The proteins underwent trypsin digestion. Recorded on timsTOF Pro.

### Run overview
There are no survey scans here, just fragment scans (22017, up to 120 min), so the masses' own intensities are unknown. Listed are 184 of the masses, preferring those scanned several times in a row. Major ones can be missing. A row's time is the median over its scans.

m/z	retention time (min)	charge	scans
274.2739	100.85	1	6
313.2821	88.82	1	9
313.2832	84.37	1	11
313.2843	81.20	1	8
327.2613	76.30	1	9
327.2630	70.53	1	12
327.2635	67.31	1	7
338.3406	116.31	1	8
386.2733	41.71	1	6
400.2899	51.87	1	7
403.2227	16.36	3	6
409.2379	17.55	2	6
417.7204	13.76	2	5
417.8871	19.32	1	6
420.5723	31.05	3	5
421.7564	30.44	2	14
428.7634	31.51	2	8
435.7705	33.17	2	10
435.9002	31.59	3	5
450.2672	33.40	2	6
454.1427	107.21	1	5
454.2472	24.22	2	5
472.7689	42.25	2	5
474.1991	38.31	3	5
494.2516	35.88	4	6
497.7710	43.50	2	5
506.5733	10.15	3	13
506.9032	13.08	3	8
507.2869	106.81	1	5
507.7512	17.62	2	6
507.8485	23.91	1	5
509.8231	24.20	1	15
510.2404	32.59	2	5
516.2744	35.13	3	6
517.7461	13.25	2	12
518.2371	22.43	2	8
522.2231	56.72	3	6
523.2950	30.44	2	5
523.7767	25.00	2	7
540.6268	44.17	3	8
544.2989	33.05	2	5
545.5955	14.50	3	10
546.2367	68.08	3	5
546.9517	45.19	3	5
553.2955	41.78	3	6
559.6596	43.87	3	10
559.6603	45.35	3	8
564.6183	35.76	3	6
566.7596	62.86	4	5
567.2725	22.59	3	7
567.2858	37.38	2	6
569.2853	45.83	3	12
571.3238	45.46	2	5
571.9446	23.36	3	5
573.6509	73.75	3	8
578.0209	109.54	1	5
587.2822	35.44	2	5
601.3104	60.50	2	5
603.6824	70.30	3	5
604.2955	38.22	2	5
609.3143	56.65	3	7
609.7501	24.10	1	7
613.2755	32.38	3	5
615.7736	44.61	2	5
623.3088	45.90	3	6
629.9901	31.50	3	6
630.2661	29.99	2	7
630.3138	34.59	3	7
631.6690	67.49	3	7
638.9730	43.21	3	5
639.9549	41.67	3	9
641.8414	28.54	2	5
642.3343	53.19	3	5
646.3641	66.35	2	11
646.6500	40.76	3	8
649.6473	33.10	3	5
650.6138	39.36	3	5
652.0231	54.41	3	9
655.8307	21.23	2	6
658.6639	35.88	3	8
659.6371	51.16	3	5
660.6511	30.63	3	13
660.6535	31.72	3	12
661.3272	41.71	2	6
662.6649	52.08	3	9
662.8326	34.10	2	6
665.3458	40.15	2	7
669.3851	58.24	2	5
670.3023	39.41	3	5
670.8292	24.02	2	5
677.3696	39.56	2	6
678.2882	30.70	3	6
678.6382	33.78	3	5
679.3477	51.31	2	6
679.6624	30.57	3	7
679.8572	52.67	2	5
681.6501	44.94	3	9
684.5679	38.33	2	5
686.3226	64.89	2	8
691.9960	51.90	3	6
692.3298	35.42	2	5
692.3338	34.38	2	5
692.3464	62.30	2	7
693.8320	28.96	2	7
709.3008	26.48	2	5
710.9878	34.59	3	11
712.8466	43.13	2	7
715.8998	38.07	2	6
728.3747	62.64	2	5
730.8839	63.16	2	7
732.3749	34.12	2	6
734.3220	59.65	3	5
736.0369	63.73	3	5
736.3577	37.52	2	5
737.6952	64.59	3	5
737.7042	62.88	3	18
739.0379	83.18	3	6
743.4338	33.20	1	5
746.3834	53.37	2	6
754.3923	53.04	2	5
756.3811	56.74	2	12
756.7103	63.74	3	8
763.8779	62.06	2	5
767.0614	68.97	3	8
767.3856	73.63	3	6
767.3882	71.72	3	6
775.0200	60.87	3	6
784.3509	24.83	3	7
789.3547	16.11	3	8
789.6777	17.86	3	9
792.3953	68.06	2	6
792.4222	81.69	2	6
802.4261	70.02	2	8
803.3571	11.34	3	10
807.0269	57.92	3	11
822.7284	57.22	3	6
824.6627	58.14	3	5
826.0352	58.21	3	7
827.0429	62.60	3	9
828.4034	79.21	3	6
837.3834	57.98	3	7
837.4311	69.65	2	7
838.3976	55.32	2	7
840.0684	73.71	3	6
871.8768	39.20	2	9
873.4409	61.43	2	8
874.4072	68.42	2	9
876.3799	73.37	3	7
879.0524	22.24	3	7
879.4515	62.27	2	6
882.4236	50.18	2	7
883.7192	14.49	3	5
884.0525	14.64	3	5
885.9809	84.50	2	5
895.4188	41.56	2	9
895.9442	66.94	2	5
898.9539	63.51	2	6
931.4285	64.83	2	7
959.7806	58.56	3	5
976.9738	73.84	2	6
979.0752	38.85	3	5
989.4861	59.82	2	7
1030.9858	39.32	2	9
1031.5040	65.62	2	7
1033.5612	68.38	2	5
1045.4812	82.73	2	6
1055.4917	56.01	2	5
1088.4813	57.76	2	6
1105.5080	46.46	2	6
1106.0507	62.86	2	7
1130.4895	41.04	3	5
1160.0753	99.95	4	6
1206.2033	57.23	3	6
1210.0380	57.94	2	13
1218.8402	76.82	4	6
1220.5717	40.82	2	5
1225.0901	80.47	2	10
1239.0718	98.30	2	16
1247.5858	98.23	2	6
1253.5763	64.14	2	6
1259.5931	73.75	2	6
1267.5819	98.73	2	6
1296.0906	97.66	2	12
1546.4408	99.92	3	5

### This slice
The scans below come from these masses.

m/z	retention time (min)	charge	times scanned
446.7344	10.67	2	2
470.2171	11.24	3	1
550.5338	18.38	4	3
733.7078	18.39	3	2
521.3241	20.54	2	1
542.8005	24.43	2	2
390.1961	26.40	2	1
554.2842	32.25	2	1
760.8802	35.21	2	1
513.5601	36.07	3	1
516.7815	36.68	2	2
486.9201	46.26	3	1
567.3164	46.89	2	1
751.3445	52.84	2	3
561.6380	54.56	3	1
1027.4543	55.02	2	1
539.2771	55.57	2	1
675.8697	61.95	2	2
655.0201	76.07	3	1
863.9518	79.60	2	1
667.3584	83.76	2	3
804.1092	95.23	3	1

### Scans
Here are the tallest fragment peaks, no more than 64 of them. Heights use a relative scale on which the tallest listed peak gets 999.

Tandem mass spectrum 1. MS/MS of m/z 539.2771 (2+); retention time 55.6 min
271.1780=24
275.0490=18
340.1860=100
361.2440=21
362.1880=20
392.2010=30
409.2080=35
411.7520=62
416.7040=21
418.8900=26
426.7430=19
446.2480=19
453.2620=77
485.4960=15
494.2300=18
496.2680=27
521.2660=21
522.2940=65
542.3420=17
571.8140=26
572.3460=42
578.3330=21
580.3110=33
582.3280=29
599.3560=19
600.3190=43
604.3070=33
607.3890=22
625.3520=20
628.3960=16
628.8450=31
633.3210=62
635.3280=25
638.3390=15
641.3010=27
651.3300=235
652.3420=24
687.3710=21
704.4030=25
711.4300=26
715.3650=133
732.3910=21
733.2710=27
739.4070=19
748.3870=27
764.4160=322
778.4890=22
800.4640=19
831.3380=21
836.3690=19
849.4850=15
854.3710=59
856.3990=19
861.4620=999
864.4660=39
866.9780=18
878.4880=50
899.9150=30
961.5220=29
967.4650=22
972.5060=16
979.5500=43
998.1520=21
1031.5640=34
What it could be:
1. SEPLELFDK, almost certain
Assignments:
int. EPL	340.1860
y3	409.2080
y4	522.2940
y5-H2O	633.3210
y5	651.3300
int. PLELFD	715.3650
y6	764.4160
y7	861.4620
y8-H2O	972.5060

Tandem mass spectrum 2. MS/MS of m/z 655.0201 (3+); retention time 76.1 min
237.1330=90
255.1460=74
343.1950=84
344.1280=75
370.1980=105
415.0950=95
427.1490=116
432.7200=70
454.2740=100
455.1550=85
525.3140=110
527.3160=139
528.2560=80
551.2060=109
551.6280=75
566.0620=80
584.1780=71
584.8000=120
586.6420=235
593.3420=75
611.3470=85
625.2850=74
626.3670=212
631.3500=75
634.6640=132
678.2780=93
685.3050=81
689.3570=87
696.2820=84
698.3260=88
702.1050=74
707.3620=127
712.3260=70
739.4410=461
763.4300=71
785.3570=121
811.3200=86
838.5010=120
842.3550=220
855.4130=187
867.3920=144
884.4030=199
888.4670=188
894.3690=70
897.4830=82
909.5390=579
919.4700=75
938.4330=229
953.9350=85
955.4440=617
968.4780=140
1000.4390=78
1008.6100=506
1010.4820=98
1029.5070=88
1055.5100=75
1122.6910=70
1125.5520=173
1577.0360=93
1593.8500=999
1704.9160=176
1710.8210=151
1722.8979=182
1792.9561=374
What it could be:
1. AVAQGGNDELVAVITAAVHK, almost certain
Assignments:
int. VH	237.1330
int. TAAV	343.1950
y4	454.2740
y5	525.3140
y6	626.3670
b8-NH3	696.2820
y7	739.4410
y8	838.5010
b9	842.3550
y18-NH3 2+	888.4670
y9	909.5390
b10-NH3	938.4330
b10	955.4440
y10	1008.6100
b12	1125.5520
y16	1593.8500
y17-NH3	1704.9160
y18	1792.9561

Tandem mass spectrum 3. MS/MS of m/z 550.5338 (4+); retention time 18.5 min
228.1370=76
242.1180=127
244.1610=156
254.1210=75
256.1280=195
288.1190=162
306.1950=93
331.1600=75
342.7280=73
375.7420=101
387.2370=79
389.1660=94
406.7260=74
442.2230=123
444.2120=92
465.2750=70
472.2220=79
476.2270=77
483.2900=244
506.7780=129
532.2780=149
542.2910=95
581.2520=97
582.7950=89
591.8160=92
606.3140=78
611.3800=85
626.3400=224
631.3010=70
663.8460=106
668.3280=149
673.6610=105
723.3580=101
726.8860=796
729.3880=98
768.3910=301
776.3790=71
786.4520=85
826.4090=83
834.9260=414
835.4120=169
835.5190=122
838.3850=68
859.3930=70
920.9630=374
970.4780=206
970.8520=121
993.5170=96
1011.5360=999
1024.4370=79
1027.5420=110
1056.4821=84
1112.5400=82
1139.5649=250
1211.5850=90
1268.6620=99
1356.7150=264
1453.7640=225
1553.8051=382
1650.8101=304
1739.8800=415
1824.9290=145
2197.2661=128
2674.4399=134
What it could be:
1. TASVTADTPSEKPESSKPAAPK, highly likely
Assignments:
b3-H2O	242.1180
y2	244.1610
int. TAD	288.1190
y6 2+	306.1950
int. TADT	389.1660
b5-H2O	442.2230
y5	483.2900
y6	611.3800
y12-NH3 2+	626.3400
y14 2+	726.8860
y15-H2O 2+	768.3910
b9-H2O	826.4090
y16 2+	834.9260
y18 2+	920.9630
y19 2+	970.4780
y10-H2O	993.5170
y10	1011.5360
y12	1268.6620
y15	1553.8051
y16-H2O	1650.8101
y17	1739.8800

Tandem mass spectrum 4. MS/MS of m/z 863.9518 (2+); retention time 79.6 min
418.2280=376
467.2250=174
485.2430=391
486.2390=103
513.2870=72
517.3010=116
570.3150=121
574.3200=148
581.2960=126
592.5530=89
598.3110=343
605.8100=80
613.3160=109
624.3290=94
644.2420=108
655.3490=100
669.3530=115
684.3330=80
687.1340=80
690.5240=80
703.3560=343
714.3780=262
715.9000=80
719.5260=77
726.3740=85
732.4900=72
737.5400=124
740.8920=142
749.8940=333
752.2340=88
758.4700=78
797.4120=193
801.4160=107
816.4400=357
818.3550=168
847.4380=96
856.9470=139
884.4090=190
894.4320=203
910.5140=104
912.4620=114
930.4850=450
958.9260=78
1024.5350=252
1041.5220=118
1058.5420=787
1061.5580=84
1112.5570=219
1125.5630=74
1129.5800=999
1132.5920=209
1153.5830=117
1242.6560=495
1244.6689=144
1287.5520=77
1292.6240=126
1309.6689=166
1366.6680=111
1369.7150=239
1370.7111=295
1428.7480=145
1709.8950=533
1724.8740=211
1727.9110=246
What it could be:
1. DLAGQIAQNIEGVGDVK, almost certain
Assignments:
y4	418.2280
b5-H2O	467.2250
b5	485.2430
y5	517.3010
y6	574.3200
b6-NH3	581.2960
b6	598.3110
y12-NH3 2+	613.3160
b7	669.3530
y7	703.3560
y14 2+	714.3780
y15-H2O 2+	740.8920
y15 2+	749.8940
b8	797.4120
y8	816.4400
b9-NH3	894.4320
y9-H2O	912.4620
y9	930.4850
b10	1024.5350
y10-NH3	1041.5220
y10	1058.5420
y11-NH3	1112.5570
y11	1129.5800
b11	1153.5830
y12	1242.6560
b13-NH3	1292.6240
b13	1309.6689
y13	1370.7111

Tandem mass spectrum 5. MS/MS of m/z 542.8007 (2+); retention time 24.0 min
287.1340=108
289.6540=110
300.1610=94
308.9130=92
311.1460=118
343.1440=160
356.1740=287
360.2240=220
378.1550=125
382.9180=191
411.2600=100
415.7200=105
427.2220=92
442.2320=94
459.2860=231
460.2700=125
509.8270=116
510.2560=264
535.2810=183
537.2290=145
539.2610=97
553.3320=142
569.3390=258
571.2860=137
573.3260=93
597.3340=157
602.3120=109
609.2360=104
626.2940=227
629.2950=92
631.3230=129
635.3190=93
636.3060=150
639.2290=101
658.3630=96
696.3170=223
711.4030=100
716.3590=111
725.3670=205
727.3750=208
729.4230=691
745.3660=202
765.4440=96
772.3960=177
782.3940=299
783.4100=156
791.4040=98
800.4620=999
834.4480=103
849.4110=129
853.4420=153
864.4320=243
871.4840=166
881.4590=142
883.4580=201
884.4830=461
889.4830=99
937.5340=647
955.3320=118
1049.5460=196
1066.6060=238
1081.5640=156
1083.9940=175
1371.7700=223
What it could be:
1. FHAGVNVGVGK, almost certain
Assignments:
b3	356.1740
y4	360.2240
y5	459.2860
y6	573.3260
b6	626.2940
b7	725.3670
y8	729.4230
b8	782.3940
y9	800.4620
b9-NH3	864.4320
b9	881.4590
y10	937.5340

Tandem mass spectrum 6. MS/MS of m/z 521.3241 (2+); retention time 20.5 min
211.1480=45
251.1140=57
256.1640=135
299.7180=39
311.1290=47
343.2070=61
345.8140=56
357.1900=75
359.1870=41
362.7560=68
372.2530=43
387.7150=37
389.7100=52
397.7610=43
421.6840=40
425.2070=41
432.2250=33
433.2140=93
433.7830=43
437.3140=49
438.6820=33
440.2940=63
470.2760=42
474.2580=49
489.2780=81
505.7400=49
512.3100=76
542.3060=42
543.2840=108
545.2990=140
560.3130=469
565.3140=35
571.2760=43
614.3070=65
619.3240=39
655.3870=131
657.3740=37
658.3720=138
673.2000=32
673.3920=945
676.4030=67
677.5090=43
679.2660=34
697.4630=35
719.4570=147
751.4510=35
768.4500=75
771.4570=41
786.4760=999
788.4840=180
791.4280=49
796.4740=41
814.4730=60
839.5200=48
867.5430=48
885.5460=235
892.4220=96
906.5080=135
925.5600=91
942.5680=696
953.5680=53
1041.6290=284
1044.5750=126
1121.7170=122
What it could be:
1. VGVLIAERGK, almost certain
Assignments:
b3	256.1640
y3-NH3	343.2070
y4	489.2780
precursor-H2O 2+	512.3100
y5-H2O	542.3060
y5-NH3	543.2840
y5	560.3130
y6-H2O	655.3870
y6	673.3920
y7	786.4760
y8-H2O	867.5430
y8	885.5460
y9	942.5680
precursor	1041.6290

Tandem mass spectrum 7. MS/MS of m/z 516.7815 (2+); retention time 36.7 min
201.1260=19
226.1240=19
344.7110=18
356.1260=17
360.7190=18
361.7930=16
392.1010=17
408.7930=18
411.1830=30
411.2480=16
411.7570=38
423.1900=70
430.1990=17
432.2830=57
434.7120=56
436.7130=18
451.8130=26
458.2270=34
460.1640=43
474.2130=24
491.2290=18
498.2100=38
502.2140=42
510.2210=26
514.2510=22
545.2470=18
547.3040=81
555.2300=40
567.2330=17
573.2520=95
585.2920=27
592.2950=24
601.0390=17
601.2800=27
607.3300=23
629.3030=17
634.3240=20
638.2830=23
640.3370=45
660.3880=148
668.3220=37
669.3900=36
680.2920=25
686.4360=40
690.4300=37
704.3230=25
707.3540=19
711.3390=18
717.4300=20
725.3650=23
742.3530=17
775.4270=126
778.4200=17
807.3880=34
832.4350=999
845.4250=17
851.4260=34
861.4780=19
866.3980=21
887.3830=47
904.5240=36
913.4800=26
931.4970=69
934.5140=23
What it could be:
1. TVGN(+0.98)IDTALK, almost certain
Assignments:
b2	201.1260
y4	432.2830
y5	547.3040
b6	601.2800
y6	660.3880
y7	775.4270
y8	832.4350
y9-H2O	913.4800
y9	931.4970

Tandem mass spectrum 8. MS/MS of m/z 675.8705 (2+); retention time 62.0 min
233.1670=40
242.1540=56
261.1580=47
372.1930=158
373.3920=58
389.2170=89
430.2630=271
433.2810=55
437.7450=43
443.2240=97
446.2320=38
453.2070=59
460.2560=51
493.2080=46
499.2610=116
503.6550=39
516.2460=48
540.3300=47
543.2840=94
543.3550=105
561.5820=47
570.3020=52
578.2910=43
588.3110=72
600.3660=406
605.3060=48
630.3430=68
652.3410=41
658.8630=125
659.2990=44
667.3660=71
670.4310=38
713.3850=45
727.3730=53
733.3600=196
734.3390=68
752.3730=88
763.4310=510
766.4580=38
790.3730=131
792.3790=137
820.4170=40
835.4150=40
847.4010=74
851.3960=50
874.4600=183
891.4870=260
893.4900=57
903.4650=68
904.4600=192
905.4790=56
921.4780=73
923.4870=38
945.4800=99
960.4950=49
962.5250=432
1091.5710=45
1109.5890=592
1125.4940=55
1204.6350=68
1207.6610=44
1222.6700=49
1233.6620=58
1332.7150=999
What it could be:
1. QLFAQYGLPVSK, almost certain
Assignments:
b2	242.1540
int. LF	261.1580
b3-NH3	372.1930
b3	389.2170
y4	430.2630
b4-NH3	443.2240
b4	460.2560
y5	543.3550
b5-H2O	570.3020
b5	588.3110
y6	600.3660
precursor-NH3 2+	667.3660
b6-H2O	733.3600
b6-NH3	734.3390
y7	763.4310
b7-H2O	790.3730
y8-NH3	874.4600
y8	891.4870
b8-H2O	903.4650
b8-NH3	904.4600
b8	921.4780
y9	962.5250
y10-H2O	1091.5710
y10	1109.5890
b11	1204.6350
y11	1222.6700

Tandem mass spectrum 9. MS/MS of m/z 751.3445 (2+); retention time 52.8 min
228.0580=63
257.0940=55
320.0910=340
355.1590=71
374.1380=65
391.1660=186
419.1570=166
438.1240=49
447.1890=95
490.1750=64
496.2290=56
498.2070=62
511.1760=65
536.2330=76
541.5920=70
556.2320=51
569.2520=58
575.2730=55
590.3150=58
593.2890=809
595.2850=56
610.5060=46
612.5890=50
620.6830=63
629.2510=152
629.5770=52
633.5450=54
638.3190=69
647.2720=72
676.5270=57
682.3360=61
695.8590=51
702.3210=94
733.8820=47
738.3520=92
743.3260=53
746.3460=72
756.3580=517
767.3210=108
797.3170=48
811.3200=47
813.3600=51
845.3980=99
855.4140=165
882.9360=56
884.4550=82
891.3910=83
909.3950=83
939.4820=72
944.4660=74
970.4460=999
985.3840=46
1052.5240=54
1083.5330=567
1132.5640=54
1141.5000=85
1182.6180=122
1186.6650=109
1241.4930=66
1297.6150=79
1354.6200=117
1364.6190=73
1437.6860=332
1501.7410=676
What it could be:
1. M(+15.99)GDVIDVYPYEGK, almost certain
Assignments:
b3	320.0910
b4-CH4SO	355.1590
a4	391.1660
b4	419.1570
int. PYEG	447.1890
y5-H2O	575.2730
y5	593.2890
b6-H2O	629.2510
b6	647.2720
b7-CH4SO	682.3360
y6-H2O	738.3520
b7	746.3460
y6	756.3580
b8-CH4SO	845.3980
y7	855.4140
b8-H2O	891.3910
b8	909.3950
y8	970.4460
y9	1083.5330
y10	1182.6180
y11	1297.6150

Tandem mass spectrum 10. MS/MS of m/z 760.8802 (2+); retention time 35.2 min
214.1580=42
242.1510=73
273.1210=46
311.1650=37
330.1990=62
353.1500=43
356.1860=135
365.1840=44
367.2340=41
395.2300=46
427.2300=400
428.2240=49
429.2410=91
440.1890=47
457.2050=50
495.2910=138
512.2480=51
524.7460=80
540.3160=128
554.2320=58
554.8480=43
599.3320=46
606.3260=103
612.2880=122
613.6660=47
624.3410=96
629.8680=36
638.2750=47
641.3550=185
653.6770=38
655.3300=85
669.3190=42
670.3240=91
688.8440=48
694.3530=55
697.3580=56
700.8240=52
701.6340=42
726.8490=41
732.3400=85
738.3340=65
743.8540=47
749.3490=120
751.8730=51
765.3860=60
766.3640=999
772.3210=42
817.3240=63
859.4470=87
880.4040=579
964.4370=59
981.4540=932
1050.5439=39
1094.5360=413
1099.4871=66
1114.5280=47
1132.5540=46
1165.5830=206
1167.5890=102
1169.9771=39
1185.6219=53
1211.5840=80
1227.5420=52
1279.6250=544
What it could be:
1. (+57.02)-ALNAITNPGTNSYK, more likely than not
Assignments:
a2	214.1580
b2	242.1510
b3	356.1860
b4	427.2300
b5	540.3160
y5	612.2880
b6-NH3	624.3410
b6	641.3550
y6	669.3190
y7-NH3	749.3490
precursor-H2O 2+	751.8730
y7	766.3640
y8	880.4040
y9-NH3	964.4370
y9	981.4540
y10	1094.5360
y11	1165.5830
b12	1211.5840
y12	1279.6250

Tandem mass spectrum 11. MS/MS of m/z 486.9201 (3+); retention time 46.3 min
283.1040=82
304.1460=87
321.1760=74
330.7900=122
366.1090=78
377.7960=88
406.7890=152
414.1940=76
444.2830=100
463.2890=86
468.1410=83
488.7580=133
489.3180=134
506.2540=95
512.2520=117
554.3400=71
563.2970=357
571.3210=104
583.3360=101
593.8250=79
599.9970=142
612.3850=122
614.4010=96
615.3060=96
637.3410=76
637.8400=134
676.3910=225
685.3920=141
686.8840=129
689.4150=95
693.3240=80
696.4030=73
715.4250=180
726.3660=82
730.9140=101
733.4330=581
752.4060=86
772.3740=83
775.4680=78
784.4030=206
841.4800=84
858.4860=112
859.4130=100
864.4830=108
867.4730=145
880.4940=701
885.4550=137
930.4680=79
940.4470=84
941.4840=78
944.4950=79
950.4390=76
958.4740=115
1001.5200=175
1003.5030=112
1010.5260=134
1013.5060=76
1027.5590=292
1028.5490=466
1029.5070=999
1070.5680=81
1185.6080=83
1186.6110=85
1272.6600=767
What it could be:
1. SVSGTFFYRVAPK, more likely than not
Assignments:
b5-H2O	414.1940
y6	733.4330
y7	880.4940
y8-NH3	1010.5260
y8	1027.5590
y11	1272.6600

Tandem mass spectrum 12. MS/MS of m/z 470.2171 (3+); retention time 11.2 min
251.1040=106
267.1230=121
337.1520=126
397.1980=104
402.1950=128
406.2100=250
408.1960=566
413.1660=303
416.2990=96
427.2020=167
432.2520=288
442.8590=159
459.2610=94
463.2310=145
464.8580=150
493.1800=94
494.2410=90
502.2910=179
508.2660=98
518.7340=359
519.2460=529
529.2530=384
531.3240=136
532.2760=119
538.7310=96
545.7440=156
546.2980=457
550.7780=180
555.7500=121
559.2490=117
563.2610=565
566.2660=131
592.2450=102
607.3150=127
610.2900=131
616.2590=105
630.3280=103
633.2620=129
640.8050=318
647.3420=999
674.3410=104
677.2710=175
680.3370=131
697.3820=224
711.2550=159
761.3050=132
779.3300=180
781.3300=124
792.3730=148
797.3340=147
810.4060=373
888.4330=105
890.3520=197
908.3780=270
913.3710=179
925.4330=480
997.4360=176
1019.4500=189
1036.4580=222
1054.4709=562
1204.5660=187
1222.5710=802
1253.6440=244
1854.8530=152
What it could be:
1. EGPAEDYTNREK, almost certain
Assignments:
b4-H2O	337.1520
y6-NH3 2+	397.1980
y10 3+	408.1960
int. PAED	413.1660
y11 3+	427.2020
y3	432.2520
y8-H2O 2+	518.7340
y4	546.2980
y9 2+	563.2610
y5-NH3	630.3280
y5	647.3420
int. PAEDYT	677.2710
y6	810.4060
y7	925.4330
y8-H2O	1036.4580
y8	1054.4709
y10-H2O	1204.5660
y10	1222.5710

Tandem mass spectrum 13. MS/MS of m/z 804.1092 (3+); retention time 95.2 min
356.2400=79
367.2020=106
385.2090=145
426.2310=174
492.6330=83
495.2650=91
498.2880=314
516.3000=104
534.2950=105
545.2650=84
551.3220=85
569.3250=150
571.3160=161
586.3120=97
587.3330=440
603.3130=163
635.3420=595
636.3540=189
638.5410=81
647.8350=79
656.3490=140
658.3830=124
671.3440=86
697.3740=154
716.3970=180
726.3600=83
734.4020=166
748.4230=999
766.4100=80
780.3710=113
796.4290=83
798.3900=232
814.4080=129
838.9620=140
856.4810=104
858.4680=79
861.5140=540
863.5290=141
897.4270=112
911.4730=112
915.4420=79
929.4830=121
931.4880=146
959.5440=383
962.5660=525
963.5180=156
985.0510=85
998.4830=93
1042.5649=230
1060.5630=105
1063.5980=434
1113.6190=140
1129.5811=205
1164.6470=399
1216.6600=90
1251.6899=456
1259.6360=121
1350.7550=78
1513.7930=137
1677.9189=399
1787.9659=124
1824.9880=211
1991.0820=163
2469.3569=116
What it could be:
1. SLTTIAFPASAVSTTTILPSYIR, almost certain
Assignments:
b4-H2O	385.2090
int. PASAV	426.2310
b5-H2O	498.2880
b5	516.3000
b6-H2O	569.3250
b6	587.3330
y5	635.3420
b7-H2O	716.3970
b7	734.4020
y6	748.4230
y16 2+	838.9620
y7	861.5140
y8	962.5660
b11-H2O	1042.5649
b11	1060.5630
y9	1063.5980
y10	1164.6470
y11	1251.6899
y12	1350.7550
y19-NH3	1991.0820

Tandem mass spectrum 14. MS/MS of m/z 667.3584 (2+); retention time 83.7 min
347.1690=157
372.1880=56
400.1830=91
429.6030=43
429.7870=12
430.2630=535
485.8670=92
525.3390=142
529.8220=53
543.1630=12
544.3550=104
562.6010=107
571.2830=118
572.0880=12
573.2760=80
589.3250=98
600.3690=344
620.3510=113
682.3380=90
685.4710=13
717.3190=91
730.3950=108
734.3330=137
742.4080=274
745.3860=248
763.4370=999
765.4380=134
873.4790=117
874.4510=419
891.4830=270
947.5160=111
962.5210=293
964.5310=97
Compared with scan 8, the neutral mass is about 17.02 Da lighter. Shared peaks include that scan's y4, y6, y7, y8 and y9. Moved by the same mass: scan 8's b3 to 372.1880, b5 to 571.2830.
What it could be:
1. (-17.03)-QLFAQYGLPVSK, highly likely
Assignments:
int. FAQ	347.1690
b3	372.1880
y4	430.2630
y5-H2O	525.3390
b5	571.2830
y6	600.3690
b6-NH3	717.3190
y7	763.4370
y8-H2O	873.4790
y8-NH3	874.4510
y8	891.4830
y9	962.5210

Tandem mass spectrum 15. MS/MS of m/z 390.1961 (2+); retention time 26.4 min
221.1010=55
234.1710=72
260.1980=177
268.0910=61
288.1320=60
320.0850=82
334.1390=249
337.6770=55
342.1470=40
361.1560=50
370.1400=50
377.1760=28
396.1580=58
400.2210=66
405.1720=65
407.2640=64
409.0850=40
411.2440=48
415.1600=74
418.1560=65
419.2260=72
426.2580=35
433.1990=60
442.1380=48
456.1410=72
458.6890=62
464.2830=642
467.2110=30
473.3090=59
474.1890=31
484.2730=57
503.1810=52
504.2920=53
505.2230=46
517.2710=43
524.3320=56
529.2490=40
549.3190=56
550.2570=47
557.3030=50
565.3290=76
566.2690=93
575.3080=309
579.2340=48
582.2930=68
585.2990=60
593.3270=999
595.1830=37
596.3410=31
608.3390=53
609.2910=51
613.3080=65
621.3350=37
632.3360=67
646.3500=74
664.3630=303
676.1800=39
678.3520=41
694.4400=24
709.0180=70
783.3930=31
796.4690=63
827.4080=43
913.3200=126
What it could be:
1. DAEGFIK, highly likely
Assignments:
y2	260.1980
int. EGF	334.1390
int. AEGF	405.1720
y3	407.2640
y4	464.2830
y5	593.3270
y6-H2O	646.3500
y6	664.3630

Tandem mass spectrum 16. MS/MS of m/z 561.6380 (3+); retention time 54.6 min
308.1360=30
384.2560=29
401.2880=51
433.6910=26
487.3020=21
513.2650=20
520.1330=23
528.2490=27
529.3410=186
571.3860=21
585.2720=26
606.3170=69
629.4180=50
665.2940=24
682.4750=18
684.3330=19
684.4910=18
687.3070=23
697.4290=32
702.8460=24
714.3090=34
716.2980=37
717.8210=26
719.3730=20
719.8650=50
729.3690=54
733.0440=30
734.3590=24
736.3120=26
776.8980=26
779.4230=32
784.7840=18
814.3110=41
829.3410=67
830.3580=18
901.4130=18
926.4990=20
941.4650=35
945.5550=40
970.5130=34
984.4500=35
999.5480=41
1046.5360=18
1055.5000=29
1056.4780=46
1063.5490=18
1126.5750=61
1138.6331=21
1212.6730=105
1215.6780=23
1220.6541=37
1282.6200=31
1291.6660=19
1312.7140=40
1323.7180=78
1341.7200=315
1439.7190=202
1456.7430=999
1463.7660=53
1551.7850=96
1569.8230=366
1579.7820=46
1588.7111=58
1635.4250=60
What it could be:
1. LLDEGRAGENVGALLR, almost certain
Assignments:
y3-NH3	384.2560
y3	401.2880
b10 2+	528.2490
y5	529.3410
y14-H2O 2+	719.8650
y15-NH3 2+	776.8980
b9	941.4650
y10	999.5480
b10	1055.5000
y11-NH3	1138.6331
y12	1212.6730
b13	1282.6200
y13-H2O	1323.7180
y13	1341.7200
y14-NH3	1439.7190
y14	1456.7430
y15-H2O	1551.7850
y15	1569.8230

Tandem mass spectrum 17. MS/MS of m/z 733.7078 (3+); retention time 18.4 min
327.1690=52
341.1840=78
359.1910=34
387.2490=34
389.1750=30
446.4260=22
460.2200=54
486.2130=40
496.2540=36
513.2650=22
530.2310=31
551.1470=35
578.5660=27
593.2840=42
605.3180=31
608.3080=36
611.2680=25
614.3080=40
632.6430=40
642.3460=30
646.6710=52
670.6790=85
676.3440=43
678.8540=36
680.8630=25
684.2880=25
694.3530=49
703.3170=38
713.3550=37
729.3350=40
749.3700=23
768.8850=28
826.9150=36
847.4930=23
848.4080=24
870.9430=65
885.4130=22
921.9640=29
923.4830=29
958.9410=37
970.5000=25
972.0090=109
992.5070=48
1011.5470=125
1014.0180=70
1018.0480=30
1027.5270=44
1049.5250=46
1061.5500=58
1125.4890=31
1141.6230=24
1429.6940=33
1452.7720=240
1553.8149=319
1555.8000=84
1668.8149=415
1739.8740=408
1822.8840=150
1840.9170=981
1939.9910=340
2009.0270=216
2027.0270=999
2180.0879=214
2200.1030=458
The same neutral mass as scan 3, in a different charge state and at about the same time. The peaks in common include that scan's y10, y15, y17 and y19 2+.
What it could be:
1. TASVTADTPSEKPESSKPAAPK, highly likely
Assignments:
b4-H2O	341.1840
b4	359.1910
b6-H2O	513.2650
y20 3+	676.3440
b8-H2O	729.3350
y19 2+	970.5000
y10	1011.5470
y20 2+	1014.0180
y21 2+	1049.5250
y14	1452.7720
y15	1553.8149
y17	1739.8740
y18	1840.9170
y19	1939.9910
y20-H2O	2009.0270
y20	2027.0270

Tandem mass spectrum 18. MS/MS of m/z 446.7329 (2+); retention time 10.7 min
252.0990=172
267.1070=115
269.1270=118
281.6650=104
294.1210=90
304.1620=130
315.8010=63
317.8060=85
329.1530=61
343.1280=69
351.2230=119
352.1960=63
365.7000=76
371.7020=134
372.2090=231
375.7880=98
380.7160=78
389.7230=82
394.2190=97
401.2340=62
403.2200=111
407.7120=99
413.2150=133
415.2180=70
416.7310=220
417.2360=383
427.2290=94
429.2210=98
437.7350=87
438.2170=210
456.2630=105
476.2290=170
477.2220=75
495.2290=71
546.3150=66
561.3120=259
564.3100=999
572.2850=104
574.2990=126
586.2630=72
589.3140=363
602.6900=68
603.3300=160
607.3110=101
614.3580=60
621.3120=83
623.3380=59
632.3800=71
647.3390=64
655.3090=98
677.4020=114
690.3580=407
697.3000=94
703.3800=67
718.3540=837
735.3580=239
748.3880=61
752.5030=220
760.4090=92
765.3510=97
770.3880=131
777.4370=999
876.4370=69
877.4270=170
What it could be:
1. DGRFIER, highly likely
Assignments:
y2	304.1620
b3	329.1530
y5-NH3 2+	352.1960
y6-NH3 2+	380.7160
precursor-H2O 2+	437.7350
precursor-NH3 2+	438.2170
b4	476.2290
a5	561.3120
y4	564.3100
b5-NH3	572.2850
b5	589.3140
a6	690.3580
y5-NH3	703.3800
b6	718.3540
y6-NH3	760.4090
y6	777.4370

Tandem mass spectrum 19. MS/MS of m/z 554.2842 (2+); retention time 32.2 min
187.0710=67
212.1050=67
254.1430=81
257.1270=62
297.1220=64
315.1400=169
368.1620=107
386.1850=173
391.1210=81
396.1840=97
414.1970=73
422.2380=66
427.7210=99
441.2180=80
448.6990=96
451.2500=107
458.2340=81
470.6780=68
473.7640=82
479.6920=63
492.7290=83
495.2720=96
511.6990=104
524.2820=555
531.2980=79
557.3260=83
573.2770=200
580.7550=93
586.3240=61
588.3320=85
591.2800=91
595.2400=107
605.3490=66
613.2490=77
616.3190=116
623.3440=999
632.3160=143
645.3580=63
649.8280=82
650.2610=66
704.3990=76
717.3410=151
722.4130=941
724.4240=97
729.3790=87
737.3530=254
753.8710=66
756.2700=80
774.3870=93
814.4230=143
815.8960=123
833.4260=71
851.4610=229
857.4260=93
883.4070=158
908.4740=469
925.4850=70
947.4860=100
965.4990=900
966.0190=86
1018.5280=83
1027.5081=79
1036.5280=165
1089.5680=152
What it could be:
1. AAGGEVVTFTR, almost certain
Assignments:
int. GE	187.0710
b4	257.1270
b5-H2O	368.1620
y4	524.2820
y5-H2O	605.3490
y5	623.3440
y6-H2O	704.3990
y6	722.4130
b9-H2O	814.4230
y7	851.4610
y8	908.4740
y9-H2O	947.4860
y9	965.4990
y10-H2O	1018.5280
y10	1036.5280

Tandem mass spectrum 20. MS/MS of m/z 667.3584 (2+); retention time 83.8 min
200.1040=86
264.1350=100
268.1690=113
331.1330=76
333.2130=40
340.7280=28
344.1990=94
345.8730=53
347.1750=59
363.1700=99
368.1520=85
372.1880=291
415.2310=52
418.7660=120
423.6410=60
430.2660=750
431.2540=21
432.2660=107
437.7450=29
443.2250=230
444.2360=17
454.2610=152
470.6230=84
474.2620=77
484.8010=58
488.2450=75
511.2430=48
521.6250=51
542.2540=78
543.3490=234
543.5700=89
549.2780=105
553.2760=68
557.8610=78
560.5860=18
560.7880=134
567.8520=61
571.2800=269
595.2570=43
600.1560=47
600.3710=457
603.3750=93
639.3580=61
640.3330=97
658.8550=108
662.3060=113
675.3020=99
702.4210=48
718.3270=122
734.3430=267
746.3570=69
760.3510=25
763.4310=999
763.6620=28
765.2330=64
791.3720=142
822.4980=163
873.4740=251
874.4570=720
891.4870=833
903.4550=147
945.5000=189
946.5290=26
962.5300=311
The same precursor as scan 14 and at about the same time. Recurring here: scan 14's b3, b5, y4, y6, y7, y8 and y9.
What it could be:
1. (-17.03)-QLFAQYGLPVSK, almost certain
Assignments:
int. AQ	200.1040
y3	333.2130
a3	344.1990
b3	372.1880
a4	415.2310
y4	430.2660
y8-NH3 2+	437.7450
b4	443.2250
y5	543.3490
b5-H2O	553.2760
b5	571.2800
y6	600.3710
precursor-NH3 2+	658.8550
b6	734.3430
y7	763.4310
b7	791.3720
y8-H2O	873.4740
y8-NH3	874.4570
y8	891.4870
y9-NH3	945.5000
y9	962.5300

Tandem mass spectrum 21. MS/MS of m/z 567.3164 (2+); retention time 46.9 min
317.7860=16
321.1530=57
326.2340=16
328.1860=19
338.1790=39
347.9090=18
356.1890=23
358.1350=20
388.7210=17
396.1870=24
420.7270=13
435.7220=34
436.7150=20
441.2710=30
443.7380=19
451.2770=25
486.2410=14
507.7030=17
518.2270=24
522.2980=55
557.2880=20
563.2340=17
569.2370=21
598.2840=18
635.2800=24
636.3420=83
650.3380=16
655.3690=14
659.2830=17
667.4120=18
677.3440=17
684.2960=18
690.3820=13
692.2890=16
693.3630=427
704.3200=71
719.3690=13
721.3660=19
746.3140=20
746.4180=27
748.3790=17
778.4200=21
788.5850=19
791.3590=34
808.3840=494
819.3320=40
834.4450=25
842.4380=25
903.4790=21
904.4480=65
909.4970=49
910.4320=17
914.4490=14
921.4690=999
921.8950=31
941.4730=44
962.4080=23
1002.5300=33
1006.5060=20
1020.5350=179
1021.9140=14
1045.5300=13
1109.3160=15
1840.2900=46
What it could be:
1. IVIDGNAIYR, almost certain
Assignments:
y2-NH3	321.1530
int. VID	328.1860
y2	338.1790
int. GNAI	356.1890
int. DGNA	358.1350
y7-NH3 2+	396.1870
b4	441.2710
y4	522.2980
y5	636.3420
y6	693.3630
y7-NH3	791.3590
y7	808.3840
y8-NH3	904.4480
y8	921.4690
y9-H2O	1002.5300
y9	1020.5350

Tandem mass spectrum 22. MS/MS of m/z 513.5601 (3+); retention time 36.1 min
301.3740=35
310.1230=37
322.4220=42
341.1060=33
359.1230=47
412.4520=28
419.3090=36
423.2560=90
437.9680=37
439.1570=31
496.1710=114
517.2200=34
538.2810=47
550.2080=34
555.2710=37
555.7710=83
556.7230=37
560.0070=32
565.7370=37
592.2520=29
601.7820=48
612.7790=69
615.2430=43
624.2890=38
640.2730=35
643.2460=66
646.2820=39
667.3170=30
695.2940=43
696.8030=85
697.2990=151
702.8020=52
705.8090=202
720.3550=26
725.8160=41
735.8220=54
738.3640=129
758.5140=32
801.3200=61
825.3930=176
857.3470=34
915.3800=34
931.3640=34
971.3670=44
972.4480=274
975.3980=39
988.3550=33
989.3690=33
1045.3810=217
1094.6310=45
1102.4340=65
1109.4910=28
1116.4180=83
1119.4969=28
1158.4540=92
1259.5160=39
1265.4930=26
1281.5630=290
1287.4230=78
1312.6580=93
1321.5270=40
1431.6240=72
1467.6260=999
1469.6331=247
What it could be:
1. AGEGDHFSAEDIYK, almost certain
Assignments:
y3	423.2560
int. EGDH	439.1570
y4	538.2810
y9 2+	555.2710
y10 2+	612.7790
b12 2+	615.2430
y5	667.3170
y12-H2O 2+	696.8030
y12-NH3 2+	697.2990
y12 2+	705.8090
y6-H2O	720.3550
y13-NH3 2+	725.8160
y6	738.3640
b8	801.3200
y7	825.3930
y8	972.4480
b11	1116.4180
y11	1281.5630
y13	1467.6260

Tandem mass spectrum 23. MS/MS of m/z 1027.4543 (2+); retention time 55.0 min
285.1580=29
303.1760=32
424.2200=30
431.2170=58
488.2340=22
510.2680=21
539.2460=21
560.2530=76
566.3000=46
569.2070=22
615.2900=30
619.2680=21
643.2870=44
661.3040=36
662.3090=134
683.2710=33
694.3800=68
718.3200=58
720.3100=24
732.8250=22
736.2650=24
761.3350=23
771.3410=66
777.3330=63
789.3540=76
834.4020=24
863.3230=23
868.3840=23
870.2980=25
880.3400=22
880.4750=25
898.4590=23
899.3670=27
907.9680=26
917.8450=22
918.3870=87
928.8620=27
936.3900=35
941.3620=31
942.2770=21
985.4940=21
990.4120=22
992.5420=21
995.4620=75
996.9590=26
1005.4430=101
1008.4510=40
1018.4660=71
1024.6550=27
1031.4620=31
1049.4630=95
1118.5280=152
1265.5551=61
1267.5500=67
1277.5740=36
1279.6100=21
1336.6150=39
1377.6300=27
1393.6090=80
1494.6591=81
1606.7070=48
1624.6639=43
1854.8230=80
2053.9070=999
What it could be:
1. SLTEETGAM(+15.99)IDIDDDGTVR, almost certain
Assignments:
b4	431.2170
b5	560.2530
b6-H2O	643.2870
b6	661.3040
y6	662.3090
b7	718.3200
b8-H2O	771.3410
y7	777.3330
b8	789.3540
y16-NH3 2+	868.3840
b9-H2O	918.3870
b9	936.3900
precursor-CH4SO 2+	995.4620
y9	1005.4430
precursor-H2O 2+	1018.4660
b10-H2O	1031.4620
b10	1049.4630
y10	1118.5280
y11	1265.5551
b12	1277.5740
y12	1336.6150
y13	1393.6090
y14	1494.6591
y15-NH3	1606.7070
precursor	2053.9070

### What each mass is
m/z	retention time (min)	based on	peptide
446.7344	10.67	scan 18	DGRFIER
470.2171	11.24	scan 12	EGPAEDYTNREK
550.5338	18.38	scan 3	TASVTADTPSEKPESSKPAAPK
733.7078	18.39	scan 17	TASVTADTPSEKPESSKPAAPK
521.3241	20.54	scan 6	VGVLIAERGK
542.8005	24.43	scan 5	FHAGVNVGVGK
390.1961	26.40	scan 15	DAEGFIK
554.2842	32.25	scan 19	AAGGEVVTFTR
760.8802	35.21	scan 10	(+57.02)-ALNAITNPGTNSYK (uncertain)
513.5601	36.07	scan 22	AGEGDHFSAEDIYK
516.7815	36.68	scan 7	TVGN(+0.98)IDTALK
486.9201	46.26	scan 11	SVSGTFFYRVAPK (uncertain)
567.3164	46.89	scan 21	IVIDGNAIYR
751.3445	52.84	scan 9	M(+15.99)GDVIDVYPYEGK
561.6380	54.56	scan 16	LLDEGRAGENVGALLR
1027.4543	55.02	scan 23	SLTEETGAM(+15.99)IDIDDDGTVR
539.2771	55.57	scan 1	SEPLELFDK
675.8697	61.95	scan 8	QLFAQYGLPVSK
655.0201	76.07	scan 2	AVAQGGNDELVAVITAAVHK
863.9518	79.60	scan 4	DLAGQIAQNIEGVGDVK
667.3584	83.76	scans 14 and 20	(-17.03)-QLFAQYGLPVSK
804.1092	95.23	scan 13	SLTTIAFPASAVSTTTILPSYIR